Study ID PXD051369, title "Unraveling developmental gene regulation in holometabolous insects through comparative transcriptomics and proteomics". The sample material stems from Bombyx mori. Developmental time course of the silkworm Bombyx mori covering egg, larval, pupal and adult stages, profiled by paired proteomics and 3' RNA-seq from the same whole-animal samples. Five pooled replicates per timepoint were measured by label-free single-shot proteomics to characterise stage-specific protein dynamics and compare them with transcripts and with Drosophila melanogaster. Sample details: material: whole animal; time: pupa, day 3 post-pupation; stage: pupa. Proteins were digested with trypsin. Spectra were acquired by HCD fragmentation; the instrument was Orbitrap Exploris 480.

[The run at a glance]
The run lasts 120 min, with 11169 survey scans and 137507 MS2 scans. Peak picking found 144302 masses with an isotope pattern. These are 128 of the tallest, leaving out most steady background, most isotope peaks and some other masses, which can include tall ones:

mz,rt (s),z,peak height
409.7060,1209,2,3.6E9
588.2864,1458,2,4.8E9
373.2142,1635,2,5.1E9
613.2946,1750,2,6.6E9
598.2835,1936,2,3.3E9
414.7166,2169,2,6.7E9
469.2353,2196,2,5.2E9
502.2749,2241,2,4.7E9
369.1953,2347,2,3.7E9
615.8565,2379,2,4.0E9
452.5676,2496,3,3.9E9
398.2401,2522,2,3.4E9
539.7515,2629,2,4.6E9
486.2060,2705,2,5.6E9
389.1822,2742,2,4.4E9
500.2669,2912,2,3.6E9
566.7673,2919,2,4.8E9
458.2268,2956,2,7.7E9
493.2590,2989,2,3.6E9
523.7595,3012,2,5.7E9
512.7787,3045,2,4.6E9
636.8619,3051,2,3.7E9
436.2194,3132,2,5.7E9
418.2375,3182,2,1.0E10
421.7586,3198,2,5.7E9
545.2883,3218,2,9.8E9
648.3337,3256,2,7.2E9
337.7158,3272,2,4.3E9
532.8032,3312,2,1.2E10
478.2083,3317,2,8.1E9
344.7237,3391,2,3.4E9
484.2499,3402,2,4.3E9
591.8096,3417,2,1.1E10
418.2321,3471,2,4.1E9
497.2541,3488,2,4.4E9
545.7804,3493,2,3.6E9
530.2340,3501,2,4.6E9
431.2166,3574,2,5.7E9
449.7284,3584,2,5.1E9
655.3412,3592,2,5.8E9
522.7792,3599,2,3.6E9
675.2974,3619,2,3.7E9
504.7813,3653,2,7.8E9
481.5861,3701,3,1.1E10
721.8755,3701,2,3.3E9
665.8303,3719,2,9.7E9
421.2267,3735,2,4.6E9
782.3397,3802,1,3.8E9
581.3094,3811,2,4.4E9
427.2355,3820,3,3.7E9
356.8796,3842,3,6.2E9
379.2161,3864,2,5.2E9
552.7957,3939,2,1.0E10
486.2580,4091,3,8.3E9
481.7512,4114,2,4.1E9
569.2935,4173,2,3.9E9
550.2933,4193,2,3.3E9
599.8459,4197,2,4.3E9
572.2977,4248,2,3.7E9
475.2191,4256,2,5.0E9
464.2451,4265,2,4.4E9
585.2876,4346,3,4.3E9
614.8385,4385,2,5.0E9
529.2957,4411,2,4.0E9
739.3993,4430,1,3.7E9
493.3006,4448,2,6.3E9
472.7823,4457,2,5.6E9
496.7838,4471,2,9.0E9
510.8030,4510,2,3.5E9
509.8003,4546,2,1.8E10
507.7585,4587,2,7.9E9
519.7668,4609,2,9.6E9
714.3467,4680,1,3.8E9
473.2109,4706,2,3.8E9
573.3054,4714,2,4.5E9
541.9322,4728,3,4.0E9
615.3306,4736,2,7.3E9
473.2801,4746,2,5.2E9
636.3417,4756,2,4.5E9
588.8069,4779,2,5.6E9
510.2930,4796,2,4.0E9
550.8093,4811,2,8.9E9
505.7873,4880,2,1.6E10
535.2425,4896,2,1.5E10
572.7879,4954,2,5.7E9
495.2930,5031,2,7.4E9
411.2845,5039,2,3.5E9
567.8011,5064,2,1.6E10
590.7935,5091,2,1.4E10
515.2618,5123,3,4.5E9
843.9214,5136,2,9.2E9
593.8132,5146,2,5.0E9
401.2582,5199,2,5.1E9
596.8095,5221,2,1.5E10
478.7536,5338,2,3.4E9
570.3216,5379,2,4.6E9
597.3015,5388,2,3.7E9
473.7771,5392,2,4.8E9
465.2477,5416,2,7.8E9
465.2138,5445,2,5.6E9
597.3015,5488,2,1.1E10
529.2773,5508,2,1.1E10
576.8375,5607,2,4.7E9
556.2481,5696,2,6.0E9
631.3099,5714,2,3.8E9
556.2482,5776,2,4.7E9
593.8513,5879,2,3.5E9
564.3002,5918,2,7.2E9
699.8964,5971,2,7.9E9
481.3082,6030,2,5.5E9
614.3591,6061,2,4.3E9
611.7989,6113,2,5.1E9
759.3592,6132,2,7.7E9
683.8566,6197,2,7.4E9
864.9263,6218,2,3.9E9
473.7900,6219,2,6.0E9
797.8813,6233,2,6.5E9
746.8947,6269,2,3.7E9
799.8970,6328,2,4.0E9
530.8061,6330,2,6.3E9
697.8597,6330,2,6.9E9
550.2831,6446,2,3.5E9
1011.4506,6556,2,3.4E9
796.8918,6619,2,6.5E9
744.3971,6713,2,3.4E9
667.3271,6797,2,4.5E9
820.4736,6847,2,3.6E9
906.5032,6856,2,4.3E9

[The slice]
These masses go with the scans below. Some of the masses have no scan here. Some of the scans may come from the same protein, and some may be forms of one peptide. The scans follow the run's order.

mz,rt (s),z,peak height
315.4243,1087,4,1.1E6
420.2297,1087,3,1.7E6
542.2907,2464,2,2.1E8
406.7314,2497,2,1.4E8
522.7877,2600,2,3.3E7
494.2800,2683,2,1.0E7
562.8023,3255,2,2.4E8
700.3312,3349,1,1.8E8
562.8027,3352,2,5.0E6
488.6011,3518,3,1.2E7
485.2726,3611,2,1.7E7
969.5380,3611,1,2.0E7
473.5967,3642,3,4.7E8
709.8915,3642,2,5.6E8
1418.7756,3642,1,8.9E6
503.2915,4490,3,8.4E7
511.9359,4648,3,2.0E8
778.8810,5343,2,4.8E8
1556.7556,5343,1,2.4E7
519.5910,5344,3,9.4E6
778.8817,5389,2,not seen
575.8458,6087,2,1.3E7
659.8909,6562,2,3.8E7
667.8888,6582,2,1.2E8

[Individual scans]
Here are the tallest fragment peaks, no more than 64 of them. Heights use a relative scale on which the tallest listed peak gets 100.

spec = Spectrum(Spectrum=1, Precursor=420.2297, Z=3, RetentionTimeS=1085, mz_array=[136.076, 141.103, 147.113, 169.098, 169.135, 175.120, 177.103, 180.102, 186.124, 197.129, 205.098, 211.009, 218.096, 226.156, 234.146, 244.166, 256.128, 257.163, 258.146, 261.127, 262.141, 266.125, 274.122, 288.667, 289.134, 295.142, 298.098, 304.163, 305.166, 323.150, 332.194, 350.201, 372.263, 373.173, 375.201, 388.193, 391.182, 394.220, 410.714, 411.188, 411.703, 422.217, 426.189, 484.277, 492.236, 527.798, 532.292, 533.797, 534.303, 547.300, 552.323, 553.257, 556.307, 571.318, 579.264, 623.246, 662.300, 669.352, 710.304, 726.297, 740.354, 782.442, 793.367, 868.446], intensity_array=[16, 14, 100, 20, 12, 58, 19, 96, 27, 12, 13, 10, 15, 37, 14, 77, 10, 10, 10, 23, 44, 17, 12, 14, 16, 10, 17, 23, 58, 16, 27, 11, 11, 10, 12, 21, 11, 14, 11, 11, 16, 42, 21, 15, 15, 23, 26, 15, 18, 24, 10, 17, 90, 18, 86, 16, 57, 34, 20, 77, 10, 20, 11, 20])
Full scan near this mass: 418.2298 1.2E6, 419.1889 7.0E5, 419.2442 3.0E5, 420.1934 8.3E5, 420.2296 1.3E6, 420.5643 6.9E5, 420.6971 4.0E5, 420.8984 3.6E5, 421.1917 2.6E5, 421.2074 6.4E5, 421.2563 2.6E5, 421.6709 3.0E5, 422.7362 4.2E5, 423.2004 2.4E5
Sequence: FGSK(+57.02)LHC(+57.02)KPK
ID confidence: 90%
Could also be: nothing close
Protein: Apolipophorins (A0A8R2AHC4)
Assigned peaks: y1+ (147.113), y2+ (244.166), y3+ (372.263), y4+ (532.292), y5+ (669.352), y6+ (782.442), y7++ (484.277), y8++ (527.798), y9++ (556.307), b2+ (205.098), y2-H2O+ (226.156), y9-H2O++ (547.300), b3-H2O+ (274.122), a2+ (177.103)

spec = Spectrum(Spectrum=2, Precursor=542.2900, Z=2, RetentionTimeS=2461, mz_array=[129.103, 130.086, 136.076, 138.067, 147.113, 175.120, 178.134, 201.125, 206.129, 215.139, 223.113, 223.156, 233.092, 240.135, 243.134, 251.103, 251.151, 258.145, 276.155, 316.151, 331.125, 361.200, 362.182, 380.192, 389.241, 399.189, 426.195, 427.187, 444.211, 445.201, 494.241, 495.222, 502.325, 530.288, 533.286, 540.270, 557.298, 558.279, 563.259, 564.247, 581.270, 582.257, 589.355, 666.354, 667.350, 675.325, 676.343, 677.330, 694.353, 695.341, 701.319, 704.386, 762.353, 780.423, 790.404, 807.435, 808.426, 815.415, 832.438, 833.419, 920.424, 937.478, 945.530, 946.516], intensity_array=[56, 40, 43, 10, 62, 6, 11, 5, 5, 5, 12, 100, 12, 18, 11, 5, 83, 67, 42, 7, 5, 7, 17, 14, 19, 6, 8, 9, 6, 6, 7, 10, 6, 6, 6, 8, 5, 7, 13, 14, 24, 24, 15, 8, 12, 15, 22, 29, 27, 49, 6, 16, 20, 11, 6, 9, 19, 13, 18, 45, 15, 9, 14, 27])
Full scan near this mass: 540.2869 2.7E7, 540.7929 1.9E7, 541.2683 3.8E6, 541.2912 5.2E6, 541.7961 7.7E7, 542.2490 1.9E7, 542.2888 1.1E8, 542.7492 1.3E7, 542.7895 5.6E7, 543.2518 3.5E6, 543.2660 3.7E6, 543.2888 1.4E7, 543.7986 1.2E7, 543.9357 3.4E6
Sequence: HLEN(+0.98)SLIEK
ID confidence: 99%
Could also be: nothing close
Protein: Apolipophorins (A0A8R2AHC4)
Assigned peaks: y1+ (147.113), y2+ (276.155), y3+ (389.241), y4+ (502.325), y5+ (589.355), y6+ (704.386), y7+ (833.419), y8+ (946.516), b2+ (251.151), b3+ (380.192), b4+ (495.222), b5+ (582.257), b6+ (695.341), b7+ (808.426), b8+ (937.478), y1-H2O+ (129.103), y1-NH3+ (130.086), y2-H2O+ (258.145), y7-H2O+ (815.415), b3-H2O+ (362.182), b5-H2O+ (564.247), b6-H2O+ (677.330), b7-H2O+ (790.404), b8-NH3+ (920.424), a2+ (223.156), a7+ (780.423), prec-H2O++ (533.286), int SL (201.125), int LE-CO (215.139), int LE (243.134), int N(+0.98)SL (316.151)

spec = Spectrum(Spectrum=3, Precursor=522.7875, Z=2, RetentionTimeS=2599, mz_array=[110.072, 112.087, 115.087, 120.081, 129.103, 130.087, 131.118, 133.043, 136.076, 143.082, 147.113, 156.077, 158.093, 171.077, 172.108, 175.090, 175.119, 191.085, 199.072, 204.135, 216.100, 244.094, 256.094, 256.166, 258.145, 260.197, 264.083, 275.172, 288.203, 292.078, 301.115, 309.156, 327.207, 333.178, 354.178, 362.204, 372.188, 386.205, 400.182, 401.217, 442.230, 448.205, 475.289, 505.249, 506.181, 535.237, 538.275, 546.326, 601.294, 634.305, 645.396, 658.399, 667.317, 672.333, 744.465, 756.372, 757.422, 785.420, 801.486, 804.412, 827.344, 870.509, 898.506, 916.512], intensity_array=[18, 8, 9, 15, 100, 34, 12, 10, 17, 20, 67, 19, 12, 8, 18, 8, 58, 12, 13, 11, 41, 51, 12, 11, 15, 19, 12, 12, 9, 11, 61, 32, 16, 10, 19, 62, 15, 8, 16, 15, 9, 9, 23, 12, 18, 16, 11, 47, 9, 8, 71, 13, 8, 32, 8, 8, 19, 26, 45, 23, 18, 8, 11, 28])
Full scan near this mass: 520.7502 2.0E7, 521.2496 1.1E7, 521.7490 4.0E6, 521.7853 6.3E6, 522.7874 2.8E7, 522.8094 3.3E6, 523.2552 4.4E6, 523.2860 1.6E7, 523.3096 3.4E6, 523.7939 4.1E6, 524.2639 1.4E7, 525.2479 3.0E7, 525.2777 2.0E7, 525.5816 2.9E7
Sequence: (+57.02)-ADGVVAISQK
ID confidence: 90%
Could also be: nothing close
Protein: Apolipophorins (A0A8R2AHC4)
Assigned peaks: y1+ (147.113), y2+ (275.172), y3+ (362.204), y4+ (475.289), y5+ (546.326), y6+ (645.396), y7+ (744.465), y8+ (801.486), y9+ (916.512), b2+ (244.094), b3+ (301.115), b4+ (400.182), y1-H2O+ (129.103), y1-NH3+ (130.087), y2-NH3+ (258.145), y9-H2O+ (898.506), a2+ (216.100), a4+ (372.188), int GVV (256.166)

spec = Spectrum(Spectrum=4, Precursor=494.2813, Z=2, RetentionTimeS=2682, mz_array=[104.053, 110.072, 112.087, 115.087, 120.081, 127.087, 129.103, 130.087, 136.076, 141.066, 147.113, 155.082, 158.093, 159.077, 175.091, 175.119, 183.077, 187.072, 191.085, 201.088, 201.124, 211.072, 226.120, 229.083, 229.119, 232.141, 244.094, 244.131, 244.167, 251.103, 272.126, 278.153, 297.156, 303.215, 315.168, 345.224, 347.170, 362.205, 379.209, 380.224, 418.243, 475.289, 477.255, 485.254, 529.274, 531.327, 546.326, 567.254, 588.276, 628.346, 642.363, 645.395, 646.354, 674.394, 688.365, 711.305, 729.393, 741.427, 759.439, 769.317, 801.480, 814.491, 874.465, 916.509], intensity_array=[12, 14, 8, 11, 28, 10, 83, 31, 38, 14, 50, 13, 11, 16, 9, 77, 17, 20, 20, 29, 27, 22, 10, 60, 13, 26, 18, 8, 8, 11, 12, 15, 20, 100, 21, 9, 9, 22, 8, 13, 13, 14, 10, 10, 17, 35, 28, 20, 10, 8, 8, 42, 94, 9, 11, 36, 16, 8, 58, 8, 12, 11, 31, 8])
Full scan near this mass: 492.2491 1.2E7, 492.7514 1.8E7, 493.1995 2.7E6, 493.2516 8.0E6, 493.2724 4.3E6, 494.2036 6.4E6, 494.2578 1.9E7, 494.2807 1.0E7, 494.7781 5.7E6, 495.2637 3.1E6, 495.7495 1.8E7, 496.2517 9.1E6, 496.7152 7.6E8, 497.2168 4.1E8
Against scan 3, this peptide measures about 57.01 Da lighter. Recurring here: that scan's y1+, y3+, y4+, y5+, y6+, y8+ and y9+.
Sequence: ADGVVAISQK
ID confidence: 90%
Could also be: nothing close
Protein: Apolipophorins (A0A8R2AHC4)
Assigned peaks: y1+ (147.113), y3+ (362.205), y4+ (475.289), y5+ (546.326), y6+ (645.395), y8+ (801.480), y9+ (916.509), b2+ (187.072), b3+ (244.094), y1-H2O+ (129.103), y1-NH3+ (130.087), a2+ (159.077)

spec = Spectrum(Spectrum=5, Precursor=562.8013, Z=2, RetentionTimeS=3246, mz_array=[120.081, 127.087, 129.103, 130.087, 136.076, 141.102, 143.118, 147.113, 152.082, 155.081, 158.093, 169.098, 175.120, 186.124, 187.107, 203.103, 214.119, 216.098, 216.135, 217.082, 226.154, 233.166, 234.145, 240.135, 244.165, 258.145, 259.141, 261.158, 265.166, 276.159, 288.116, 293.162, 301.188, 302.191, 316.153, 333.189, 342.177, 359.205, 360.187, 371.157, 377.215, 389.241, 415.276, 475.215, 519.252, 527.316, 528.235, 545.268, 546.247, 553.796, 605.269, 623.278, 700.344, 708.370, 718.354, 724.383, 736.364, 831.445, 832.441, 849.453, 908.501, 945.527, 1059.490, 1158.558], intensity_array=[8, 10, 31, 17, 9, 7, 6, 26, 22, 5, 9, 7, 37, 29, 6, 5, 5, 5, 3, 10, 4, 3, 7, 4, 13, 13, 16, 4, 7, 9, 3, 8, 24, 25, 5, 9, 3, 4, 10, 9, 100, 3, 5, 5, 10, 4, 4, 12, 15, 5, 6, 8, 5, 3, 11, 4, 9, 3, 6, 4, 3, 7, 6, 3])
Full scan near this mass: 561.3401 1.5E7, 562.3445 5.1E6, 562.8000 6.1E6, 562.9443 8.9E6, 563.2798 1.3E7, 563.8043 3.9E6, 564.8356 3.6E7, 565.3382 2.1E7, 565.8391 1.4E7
Compared with scan 2, this peptide measures about 41.02 Da heavier. Recurring here: that scan's y1+, y2+ and y3+. Shifted by that mass: that scan's b5+ to 623.278, b6+ to 736.364, b7+ to 849.453.
Sequence: (+42.01)-HLENSLIEK
ID confidence: 90%
Could also be: nothing close
Protein: Apolipophorins (A0A8R2AHC4)
Assigned peaks: y1+ (147.113), y2+ (276.159), y3+ (389.241), y7+ (832.441), y8+ (945.527), b2+ (293.162), b5+ (623.278), b6+ (736.364), b7+ (849.453), y1-H2O+ (129.103), y1-NH3+ (130.087), y2-H2O+ (258.145), b5-H2O+ (605.269), b6-H2O+ (718.354), b7-H2O+ (831.445), a1+ (152.082), a2+ (265.166), a6+ (708.370), prec-H2O++ (553.796)

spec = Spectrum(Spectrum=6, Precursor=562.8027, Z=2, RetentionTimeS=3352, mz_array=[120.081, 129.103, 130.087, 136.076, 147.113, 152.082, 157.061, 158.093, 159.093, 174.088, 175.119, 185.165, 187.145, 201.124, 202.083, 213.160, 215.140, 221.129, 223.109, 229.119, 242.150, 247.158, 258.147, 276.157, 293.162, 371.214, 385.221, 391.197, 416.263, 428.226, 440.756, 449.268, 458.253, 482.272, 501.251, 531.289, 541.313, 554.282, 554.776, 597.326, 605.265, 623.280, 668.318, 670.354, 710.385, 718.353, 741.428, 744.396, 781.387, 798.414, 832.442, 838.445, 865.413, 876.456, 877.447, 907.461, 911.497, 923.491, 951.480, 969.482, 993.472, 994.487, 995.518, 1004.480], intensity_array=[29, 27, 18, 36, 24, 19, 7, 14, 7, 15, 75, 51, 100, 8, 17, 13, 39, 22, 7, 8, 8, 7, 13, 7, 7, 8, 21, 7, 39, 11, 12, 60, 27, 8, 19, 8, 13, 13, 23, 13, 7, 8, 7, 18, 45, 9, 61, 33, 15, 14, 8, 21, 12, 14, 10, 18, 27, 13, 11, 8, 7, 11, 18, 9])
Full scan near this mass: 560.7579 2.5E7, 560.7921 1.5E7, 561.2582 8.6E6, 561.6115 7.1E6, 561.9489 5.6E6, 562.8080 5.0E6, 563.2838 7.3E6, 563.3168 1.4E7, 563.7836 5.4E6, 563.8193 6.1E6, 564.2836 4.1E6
Sequence: (+42.01)-HLENSLIEK
ID confidence: 35%
Could also be: nothing close
Protein: Apolipophorins (A0A8R2AHC4), if the peptide is right
Assigned peaks: y1+ (147.113), y2+ (276.157), y7+ (832.442), b2+ (293.162), b5+ (623.280), y1-H2O+ (129.103), y1-NH3+ (130.087), y2-H2O+ (258.147), b5-H2O+ (605.265), b6-H2O+ (718.353), a1+ (152.082)

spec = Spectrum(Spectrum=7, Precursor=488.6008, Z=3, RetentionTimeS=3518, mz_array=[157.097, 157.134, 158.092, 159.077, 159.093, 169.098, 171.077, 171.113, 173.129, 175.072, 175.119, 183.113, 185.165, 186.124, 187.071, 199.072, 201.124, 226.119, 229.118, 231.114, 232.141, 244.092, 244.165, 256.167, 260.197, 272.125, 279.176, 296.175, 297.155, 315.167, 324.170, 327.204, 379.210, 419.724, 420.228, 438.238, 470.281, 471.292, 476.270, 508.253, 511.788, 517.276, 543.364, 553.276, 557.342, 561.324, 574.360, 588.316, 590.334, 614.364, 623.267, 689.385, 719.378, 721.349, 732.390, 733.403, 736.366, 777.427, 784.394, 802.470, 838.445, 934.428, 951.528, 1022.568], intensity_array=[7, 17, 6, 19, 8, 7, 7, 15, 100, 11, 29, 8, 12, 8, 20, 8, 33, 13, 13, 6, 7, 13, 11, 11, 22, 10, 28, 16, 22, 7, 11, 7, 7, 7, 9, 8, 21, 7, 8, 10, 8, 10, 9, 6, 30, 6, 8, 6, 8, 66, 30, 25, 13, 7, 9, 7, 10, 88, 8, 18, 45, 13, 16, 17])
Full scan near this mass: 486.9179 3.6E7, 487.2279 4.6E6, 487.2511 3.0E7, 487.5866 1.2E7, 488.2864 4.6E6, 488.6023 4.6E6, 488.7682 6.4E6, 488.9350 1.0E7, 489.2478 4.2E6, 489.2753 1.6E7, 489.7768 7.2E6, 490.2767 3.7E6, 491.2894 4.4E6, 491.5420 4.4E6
Compared with scan 4, this peptide measures about 476.23 Da heavier. Recurring here: that scan's b2+ and b3+. Shifted by that mass: scan 4's y3+ to 838.445 (y7+ here), y4+ to 951.528 (y8+ here), y5+ to 1022.568 (y9+ here).
Sequence: ADGVVAISQK(+57.02)FGSK
ID confidence: 75%
Could also be: nothing close
Protein: Apolipophorins (A0A8R2AHC4), if the peptide is right
Assigned peaks: y4+ (438.238), y7+ (838.445), y7++ (419.724), y8+ (951.528), y8++ (476.270), y9+ (1022.568), y9++ (511.788), y10++ (561.324), b2+ (187.071), b3+ (244.092), y4-H2O+ (420.228), y6-H2O+ (733.403), a2+ (159.077)

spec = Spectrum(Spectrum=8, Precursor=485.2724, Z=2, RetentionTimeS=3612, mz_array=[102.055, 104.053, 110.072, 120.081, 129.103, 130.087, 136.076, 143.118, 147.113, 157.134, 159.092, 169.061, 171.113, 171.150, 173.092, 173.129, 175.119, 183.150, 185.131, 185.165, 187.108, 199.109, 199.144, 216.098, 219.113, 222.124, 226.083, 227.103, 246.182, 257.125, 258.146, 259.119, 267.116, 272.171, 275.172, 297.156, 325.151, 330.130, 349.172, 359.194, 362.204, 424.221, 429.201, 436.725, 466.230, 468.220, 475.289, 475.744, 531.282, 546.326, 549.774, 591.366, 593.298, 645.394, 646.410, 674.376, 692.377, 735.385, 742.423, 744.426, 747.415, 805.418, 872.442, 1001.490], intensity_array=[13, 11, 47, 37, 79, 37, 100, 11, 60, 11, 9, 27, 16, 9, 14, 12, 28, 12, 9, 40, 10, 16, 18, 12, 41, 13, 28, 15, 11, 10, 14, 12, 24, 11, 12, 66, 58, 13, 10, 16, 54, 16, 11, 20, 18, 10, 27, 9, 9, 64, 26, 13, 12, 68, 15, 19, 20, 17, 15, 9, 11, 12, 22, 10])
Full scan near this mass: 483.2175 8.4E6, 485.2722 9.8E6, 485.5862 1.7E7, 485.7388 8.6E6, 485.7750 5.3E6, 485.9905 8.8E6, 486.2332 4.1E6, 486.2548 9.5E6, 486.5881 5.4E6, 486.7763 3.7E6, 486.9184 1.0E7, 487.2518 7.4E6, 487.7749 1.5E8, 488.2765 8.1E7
Relative to scan 4, this peptide measures about 18.02 Da lighter. The peaks in common include that scan's y1+, y3+, y4+, y5+ and y6+. Moved by the same mass: scan 4's b3+ to 226.083.
Sequence: AD(-18.01)GVVAISQK
ID confidence: 90%
Could also be: nothing close
Protein: Apolipophorins (A0A8R2AHC4)
Assigned peaks: y1+ (147.113), y2+ (275.172), y3+ (362.204), y4+ (475.289), y5+ (546.326), y6+ (645.394), b2+ (169.061), b3+ (226.083), b4+ (325.151), b5+ (424.221), y1-H2O+ (129.103), y1-NH3+ (130.087), y2-NH3+ (258.146), b9-H2O+ (805.418), a4+ (297.156)

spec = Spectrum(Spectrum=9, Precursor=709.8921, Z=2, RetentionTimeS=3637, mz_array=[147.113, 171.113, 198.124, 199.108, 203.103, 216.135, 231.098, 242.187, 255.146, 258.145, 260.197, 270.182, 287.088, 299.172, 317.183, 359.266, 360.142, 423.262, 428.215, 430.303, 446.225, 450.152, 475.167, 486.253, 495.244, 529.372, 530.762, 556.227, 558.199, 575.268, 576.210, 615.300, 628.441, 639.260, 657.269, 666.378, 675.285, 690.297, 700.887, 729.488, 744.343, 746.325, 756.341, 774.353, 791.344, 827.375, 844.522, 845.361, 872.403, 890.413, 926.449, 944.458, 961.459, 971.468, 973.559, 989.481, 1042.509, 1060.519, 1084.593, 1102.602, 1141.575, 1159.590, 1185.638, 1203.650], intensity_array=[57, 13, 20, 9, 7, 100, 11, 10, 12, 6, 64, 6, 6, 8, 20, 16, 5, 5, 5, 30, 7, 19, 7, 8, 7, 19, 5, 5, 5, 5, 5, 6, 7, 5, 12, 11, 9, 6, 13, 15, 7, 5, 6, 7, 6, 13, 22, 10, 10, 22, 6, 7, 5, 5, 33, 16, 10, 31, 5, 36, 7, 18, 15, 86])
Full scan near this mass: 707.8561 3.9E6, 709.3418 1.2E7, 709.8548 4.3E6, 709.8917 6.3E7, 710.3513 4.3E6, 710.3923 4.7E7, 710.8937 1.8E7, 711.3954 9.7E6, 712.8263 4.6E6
Sequence: SKTEEDTVVAVLK
ID confidence: 99%
Could also be: nothing close
Protein: Apolipophorins (A0A8R2AHC4)
Assigned peaks: y1+ (147.113), y2+ (260.197), y3+ (359.266), y4+ (430.303), y5+ (529.372), y6+ (628.441), y7+ (729.488), y8+ (844.522), y9+ (973.559), y10+ (1102.602), y11+ (1203.650), y12++ (666.378), b2+ (216.135), b3+ (317.183), b4+ (446.225), b5+ (575.268), b6+ (690.297), b7+ (791.344), b8+ (890.413), b9+ (989.481), b9++ (495.244), b10+ (1060.519), b10++ (530.762), b11+ (1159.590), y2-H2O+ (242.187), y10-H2O+ (1084.593), y11-H2O+ (1185.638), b2-H2O+ (198.124), b2-NH3+ (199.108), b3-H2O+ (299.172), b4-H2O+ (428.215), b8-H2O+ (872.403), b9-H2O+ (971.468), b10-H2O+ (1042.509), b11-H2O+ (1141.575), prec-H2O++ (700.887), int VA (171.113), int TE-CO (203.103), int TE (231.098), int VVA (270.182), int TEE (360.142), int TEED (475.167)

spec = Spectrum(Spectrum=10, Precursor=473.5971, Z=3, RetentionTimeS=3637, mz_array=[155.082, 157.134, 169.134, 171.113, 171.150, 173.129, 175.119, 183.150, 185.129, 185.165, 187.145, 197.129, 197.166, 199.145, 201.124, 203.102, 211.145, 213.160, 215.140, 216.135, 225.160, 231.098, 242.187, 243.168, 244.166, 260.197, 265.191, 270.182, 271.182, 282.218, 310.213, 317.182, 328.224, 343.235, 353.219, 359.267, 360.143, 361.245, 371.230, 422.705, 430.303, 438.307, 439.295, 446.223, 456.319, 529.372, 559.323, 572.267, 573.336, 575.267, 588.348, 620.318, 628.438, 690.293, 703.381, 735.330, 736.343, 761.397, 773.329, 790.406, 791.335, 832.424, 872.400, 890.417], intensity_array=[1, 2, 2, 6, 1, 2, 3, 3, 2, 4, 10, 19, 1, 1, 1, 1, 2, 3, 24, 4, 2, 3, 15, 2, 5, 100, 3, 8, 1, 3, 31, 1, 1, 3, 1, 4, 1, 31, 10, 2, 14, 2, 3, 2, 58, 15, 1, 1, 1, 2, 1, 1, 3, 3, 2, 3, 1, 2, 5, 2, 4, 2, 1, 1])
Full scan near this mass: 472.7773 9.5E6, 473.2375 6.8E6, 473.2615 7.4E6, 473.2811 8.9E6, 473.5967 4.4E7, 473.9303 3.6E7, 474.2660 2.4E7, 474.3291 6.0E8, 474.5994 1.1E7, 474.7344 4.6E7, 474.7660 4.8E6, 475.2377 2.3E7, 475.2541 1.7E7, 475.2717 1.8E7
The same neutral mass as scan 9, at another charge and at about the same time. Shared peaks include that scan's b6+, b7+, b8+, y2+, y3+, y4+, y5+ and y6+.
Sequence: SKTEEDTVVAVLK
ID confidence: 99%
Could also be: nothing close
Protein: Apolipophorins (A0A8R2AHC4)
Assigned peaks: y2+ (260.197), y3+ (359.267), y4+ (430.303), y5+ (529.372), y5++ (265.191), y6+ (628.438), b2+ (216.135), b3+ (317.182), b4+ (446.223), b5+ (575.267), b6+ (690.293), b7+ (791.335), b8+ (890.417), y2-H2O+ (242.187), y2-NH3+ (243.168), b7-H2O+ (773.329), b8-H2O+ (872.400), int VVA (270.182), int TEE (360.143), int TVVA (371.230)

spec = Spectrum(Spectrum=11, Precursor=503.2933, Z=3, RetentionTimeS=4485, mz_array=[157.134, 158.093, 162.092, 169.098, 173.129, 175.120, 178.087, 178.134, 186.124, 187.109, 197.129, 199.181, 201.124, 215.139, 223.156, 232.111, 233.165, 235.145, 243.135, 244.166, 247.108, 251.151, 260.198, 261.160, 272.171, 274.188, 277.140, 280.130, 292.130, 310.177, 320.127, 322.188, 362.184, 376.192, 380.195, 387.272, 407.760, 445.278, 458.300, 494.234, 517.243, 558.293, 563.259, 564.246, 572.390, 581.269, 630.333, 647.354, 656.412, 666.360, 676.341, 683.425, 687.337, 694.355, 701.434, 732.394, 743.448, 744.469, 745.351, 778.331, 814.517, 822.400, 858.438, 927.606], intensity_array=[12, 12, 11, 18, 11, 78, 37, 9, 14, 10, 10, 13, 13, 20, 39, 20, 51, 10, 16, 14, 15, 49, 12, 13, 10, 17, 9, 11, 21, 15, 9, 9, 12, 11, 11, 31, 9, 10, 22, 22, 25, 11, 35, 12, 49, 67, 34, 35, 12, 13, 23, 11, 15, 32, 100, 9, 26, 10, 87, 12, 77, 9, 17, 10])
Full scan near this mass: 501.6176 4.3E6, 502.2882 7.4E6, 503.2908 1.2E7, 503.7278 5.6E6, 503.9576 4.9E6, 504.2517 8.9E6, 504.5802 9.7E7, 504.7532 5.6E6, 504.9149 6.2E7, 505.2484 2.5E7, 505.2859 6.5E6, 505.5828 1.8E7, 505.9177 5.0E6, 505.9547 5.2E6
Sequence: HLENSLIEK(+57.02)LVR
ID confidence: 90%
Could also be: nothing close
Protein: Apolipophorins (A0A8R2AHC4)
Assigned peaks: y1+ (175.120), y2+ (274.188), y3+ (387.272), y4+ (572.390), y5+ (701.434), y6+ (814.517), y6++ (407.760), y7+ (927.606), b2+ (251.151), b3+ (380.195), b4+ (494.234), b5+ (581.269), b6+ (694.355), y1-NH3+ (158.093), y5-H2O+ (683.425), b3-H2O+ (362.184), b5-H2O+ (563.259), b5-NH3+ (564.246), b6-H2O+ (676.341), a2+ (223.156), a6+ (666.360), int SL-CO (173.129), int SL (201.124), int LE-CO (215.139), int LE (243.135)

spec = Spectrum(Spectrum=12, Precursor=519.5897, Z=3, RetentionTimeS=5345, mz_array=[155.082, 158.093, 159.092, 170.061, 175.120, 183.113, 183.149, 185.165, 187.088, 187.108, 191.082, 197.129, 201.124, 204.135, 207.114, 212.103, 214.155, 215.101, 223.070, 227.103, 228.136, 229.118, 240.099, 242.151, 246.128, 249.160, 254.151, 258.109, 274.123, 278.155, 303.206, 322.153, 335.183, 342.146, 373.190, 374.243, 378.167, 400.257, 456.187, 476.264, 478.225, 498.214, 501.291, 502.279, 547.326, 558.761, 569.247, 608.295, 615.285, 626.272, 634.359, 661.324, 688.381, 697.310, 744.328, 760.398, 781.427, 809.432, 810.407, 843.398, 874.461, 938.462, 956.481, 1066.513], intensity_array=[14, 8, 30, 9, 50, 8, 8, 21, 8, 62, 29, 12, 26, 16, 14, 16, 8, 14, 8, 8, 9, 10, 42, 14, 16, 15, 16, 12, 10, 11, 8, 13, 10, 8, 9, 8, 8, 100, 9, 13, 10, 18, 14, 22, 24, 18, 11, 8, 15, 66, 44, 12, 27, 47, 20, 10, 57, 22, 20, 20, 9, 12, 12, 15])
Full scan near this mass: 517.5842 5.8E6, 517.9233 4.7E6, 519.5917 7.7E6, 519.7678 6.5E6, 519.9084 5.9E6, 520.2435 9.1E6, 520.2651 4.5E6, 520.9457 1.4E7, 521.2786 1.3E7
Sequence: DVYLGAGALAGAYC(+57.02)R
ID confidence: 99%
Could also be: nothing close
Protein: Apolipophorins (A0A8R2AHC4)
Assigned peaks: y1+ (175.120), y3+ (498.214), y4+ (569.247), y5+ (626.272), y6+ (697.310), y9+ (938.462), y11+ (1066.513), b2+ (215.101), b3+ (378.167), y1-NH3+ (158.093), a2+ (187.108), int LGA (242.151)
Further peaks fit a co-eluting peptide: EQFSFPGVK (2+), giving b2+ (258.109), y3+ (303.206), y4+ (400.257), y5+ (547.326), y6+ (634.359), y7+ (781.427)

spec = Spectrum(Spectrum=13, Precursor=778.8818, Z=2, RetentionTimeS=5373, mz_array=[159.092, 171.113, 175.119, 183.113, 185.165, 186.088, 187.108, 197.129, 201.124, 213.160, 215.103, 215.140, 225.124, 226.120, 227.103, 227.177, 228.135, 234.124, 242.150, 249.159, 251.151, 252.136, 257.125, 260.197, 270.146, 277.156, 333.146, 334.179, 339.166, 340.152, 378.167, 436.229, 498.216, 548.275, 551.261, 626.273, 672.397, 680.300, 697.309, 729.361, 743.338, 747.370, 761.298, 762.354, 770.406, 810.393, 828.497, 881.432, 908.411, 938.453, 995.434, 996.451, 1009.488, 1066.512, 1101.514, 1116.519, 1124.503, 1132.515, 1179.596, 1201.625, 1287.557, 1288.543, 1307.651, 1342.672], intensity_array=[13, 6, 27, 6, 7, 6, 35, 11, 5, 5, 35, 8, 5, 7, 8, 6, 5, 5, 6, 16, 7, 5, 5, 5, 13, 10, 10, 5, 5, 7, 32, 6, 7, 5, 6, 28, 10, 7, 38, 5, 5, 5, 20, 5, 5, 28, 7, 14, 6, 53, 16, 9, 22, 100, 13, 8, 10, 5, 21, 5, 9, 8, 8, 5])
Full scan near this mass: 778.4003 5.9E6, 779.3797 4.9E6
Same neutral mass as scan 12, at another charge and at about the same time. Recurring here: scan 12's b2+, b3+, y1+, y3+, y5+, y6+, y9+ and y11+.
Sequence: DVYLGAGALAGAYC(+57.02)R
ID confidence: 99%
Could also be: nothing close
Protein: Apolipophorins (A0A8R2AHC4)
Assigned peaks: y1+ (175.119), y3+ (498.216), y5+ (626.273), y6+ (697.309), y7+ (810.393), y8+ (881.432), y9+ (938.453), y10+ (1009.488), y11+ (1066.512), y12+ (1179.596), y13+ (1342.672), b2+ (215.103), b3+ (378.167), b5+ (548.275), b8+ (747.370), b8-H2O+ (729.361), a2+ (187.108), int LG (171.113), int GAG (186.088), int LGA (242.150), int YL-CO (249.159), int GAGA (257.125), int YL (277.156), int YLG (334.179)

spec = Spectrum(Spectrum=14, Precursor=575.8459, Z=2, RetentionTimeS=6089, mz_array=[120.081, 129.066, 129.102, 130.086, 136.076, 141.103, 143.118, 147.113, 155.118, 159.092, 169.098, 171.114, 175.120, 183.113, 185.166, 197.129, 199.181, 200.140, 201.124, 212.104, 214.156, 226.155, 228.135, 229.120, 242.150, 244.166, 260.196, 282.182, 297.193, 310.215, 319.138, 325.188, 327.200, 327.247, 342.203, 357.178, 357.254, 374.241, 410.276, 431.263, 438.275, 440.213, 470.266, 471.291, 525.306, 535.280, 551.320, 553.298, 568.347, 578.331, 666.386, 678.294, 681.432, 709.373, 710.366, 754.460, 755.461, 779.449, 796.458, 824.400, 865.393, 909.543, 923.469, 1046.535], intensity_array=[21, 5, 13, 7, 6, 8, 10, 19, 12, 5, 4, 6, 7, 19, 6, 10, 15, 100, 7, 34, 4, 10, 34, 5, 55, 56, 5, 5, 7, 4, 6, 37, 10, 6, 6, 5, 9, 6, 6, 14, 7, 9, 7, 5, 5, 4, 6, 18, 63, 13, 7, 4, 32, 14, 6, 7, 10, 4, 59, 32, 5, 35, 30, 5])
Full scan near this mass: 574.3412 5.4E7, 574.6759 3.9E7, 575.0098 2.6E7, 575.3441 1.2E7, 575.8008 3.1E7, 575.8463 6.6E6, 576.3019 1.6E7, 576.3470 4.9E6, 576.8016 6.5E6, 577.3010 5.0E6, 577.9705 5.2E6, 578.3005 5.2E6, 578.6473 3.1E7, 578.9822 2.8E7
Sequence: AGLLDLPNLPK
ID confidence: 99%
Could also be: nothing close
Protein: Apolipophorins (A0A8R2AHC4)
Assigned peaks: y1+ (147.113), y2+ (244.166), y3+ (357.254), y4+ (471.291), y5+ (568.347), y6+ (681.432), y7+ (796.458), y8+ (909.543), b2+ (129.066), b3+ (242.150), b5+ (470.266), y1-H2O+ (129.102), y1-NH3+ (130.086), y2-H2O+ (226.155), y5-NH3+ (551.320), a3+ (214.156), int LPN (325.188), int LLD (342.203), int LPNL (438.275), int DLPN (440.213)

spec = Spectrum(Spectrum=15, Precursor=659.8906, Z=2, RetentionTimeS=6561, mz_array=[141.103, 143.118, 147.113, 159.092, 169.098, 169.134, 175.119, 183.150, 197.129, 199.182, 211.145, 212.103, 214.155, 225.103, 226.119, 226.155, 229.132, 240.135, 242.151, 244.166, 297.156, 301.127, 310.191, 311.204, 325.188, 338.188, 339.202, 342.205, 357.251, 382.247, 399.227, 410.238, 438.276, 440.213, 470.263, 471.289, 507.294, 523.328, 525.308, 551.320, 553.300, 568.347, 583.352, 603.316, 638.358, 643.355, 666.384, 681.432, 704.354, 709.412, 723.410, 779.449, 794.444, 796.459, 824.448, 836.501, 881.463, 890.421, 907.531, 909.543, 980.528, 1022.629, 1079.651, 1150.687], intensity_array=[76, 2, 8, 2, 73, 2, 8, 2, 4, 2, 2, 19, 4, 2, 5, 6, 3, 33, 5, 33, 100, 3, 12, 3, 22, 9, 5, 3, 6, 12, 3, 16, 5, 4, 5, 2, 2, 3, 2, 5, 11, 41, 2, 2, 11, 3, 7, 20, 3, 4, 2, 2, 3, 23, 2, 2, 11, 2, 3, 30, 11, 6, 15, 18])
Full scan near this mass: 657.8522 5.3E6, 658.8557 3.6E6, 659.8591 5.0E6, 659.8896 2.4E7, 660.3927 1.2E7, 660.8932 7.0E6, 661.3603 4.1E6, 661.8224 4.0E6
Relative to scan 14, this peptide measures about 168.09 Da heavier. The peaks in common include that scan's y1+, y2+, y3+, y4+, y5+, y6+, y7+ and y8+. Shifted by that mass: that scan's b2+ to 297.156 (b4+ here), b3+ to 410.238 (b5+ here), b5+ to 638.358 (b7+ here).
Sequence: (+26.02)-AAAGLLDLPNLPK
ID confidence: 90%
Could also be: nothing close
Protein: Apolipophorins (A0A8R2AHC4)
Assigned peaks: y1+ (147.113), y2+ (244.166), y3+ (357.251), y4+ (471.289), y5+ (568.347), y6+ (681.432), y7+ (796.459), y8+ (909.543), y9+ (1022.629), y10+ (1079.651), y11+ (1150.687), b2+ (169.098), b3+ (240.135), b4+ (297.156), b5+ (410.238), b6+ (523.328), b7+ (638.358), y2-H2O+ (226.155), y5-NH3+ (551.320), a2+ (141.103), a5+ (382.247), int LP-CO (183.150), int LP (211.145), int PN (212.103), int AGL (242.151), int LPN (325.188), int LLD (342.205), int GLLD (399.227), int LPNL (438.276), int DLPN (440.213)

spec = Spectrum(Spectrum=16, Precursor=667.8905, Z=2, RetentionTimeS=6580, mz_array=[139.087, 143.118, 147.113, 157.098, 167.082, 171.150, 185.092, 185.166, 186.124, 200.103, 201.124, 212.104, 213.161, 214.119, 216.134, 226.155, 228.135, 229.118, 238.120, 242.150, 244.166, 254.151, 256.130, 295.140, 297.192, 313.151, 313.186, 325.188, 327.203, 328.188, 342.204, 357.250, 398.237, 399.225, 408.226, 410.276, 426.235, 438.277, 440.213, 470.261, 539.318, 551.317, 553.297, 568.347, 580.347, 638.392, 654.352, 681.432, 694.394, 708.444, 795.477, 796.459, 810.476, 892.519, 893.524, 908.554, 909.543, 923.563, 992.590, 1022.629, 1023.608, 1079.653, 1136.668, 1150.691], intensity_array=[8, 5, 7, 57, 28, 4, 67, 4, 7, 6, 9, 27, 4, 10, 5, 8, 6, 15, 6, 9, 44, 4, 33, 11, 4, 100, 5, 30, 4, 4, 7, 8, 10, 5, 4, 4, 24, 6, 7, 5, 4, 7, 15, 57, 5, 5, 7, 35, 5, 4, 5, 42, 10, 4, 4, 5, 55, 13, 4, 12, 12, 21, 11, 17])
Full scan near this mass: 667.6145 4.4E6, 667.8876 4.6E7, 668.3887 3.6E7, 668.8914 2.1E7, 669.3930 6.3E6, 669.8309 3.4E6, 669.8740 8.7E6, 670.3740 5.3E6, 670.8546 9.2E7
Against scan 15, the neutral mass is about 16.00 Da heavier. The peaks in common include scan 15's y3+, y5+, y6+, y7+, y8+, y9+, y10+ and y11+. Shifted by that mass: scan 15's b2+ to 185.092, b3+ to 256.130, b4+ to 313.151, b5+ to 426.235, b6+ to 539.318.
Sequence: (+42.01)-AAAGLLDLPNLPK
ID confidence: 75%
Could also be: nothing close
Protein: Apolipophorins (A0A8R2AHC4), if the peptide is right
Assigned peaks: y1+ (147.113), y2+ (244.166), y3+ (357.250), y5+ (568.347), y6+ (681.432), y7+ (796.459), y8+ (909.543), y9+ (1022.629), y10+ (1079.653), y11+ (1150.691), b2+ (185.092), b3+ (256.130), b4+ (313.151), b5+ (426.235), b6+ (539.318), b7+ (654.352), y2-H2O+ (226.155), y5-NH3+ (551.317), y8-NH3+ (892.519), b2-H2O+ (167.082), b3-H2O+ (238.120), b4-H2O+ (295.140), b5-H2O+ (408.226), a2+ (157.098), a3+ (228.135), int AAG (200.103), int LD-CO (201.124), int PN (212.104), int LD (229.118), int AGL (242.150), int AAGL (313.186), int LPN (325.188), int LLD (342.204), int GLLD (399.225), int DLPN (440.213), y8-NH3+ 13C (893.524)

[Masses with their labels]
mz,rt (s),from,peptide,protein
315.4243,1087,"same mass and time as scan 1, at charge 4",FGSK(+57.02)LHC(+57.02)KPK,Apolipophorins (A0A8R2AHC4)
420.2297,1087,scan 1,FGSK(+57.02)LHC(+57.02)KPK,Apolipophorins (A0A8R2AHC4)
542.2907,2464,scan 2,HLEN(+0.98)SLIEK,Apolipophorins (A0A8R2AHC4)
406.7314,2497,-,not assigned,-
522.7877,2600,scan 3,(+57.02)-ADGVVAISQK,Apolipophorins (A0A8R2AHC4)
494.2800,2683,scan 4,ADGVVAISQK,Apolipophorins (A0A8R2AHC4)
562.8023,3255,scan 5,(+42.01)-HLENSLIEK,Apolipophorins (A0A8R2AHC4)
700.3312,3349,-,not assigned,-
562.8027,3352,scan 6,(+42.01)-HLENSLIEK (only a guess),"Apolipophorins (A0A8R2AHC4), if the peptide is right"
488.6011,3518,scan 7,ADGVVAISQK(+57.02)FGSK (uncertain),"Apolipophorins (A0A8R2AHC4), if the peptide is right"
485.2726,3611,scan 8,AD(-18.01)GVVAISQK,Apolipophorins (A0A8R2AHC4)
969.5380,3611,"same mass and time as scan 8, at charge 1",AD(-18.01)GVVAISQK,Apolipophorins (A0A8R2AHC4)
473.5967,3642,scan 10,SKTEEDTVVAVLK,Apolipophorins (A0A8R2AHC4)
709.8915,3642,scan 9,SKTEEDTVVAVLK,Apolipophorins (A0A8R2AHC4)
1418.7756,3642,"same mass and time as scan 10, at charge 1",SKTEEDTVVAVLK,Apolipophorins (A0A8R2AHC4)
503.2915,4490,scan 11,HLENSLIEK(+57.02)LVR,Apolipophorins (A0A8R2AHC4)
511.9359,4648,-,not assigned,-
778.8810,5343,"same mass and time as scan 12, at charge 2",DVYLGAGALAGAYC(+57.02)R,Apolipophorins (A0A8R2AHC4)
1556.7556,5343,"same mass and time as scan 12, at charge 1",DVYLGAGALAGAYC(+57.02)R,Apolipophorins (A0A8R2AHC4)
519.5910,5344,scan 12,DVYLGAGALAGAYC(+57.02)R,Apolipophorins (A0A8R2AHC4)
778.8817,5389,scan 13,DVYLGAGALAGAYC(+57.02)R,Apolipophorins (A0A8R2AHC4)
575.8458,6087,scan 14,AGLLDLPNLPK,Apolipophorins (A0A8R2AHC4)
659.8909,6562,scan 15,(+26.02)-AAAGLLDLPNLPK,Apolipophorins (A0A8R2AHC4)
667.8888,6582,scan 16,(+42.01)-AAAGLLDLPNLPK (uncertain),"Apolipophorins (A0A8R2AHC4), if the peptide is right"

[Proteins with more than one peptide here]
- Scans 1, 2, 3, 4, 5, 8, 9, 10, 11, 12, 13, 14 and 15: 8 peptides of Apolipophorins (A0A8R2AHC4). These scans cover residues 399-426, 435-467 and 474-485 of its 3317 residues. Scans 6, 7 and 16 may belong here too.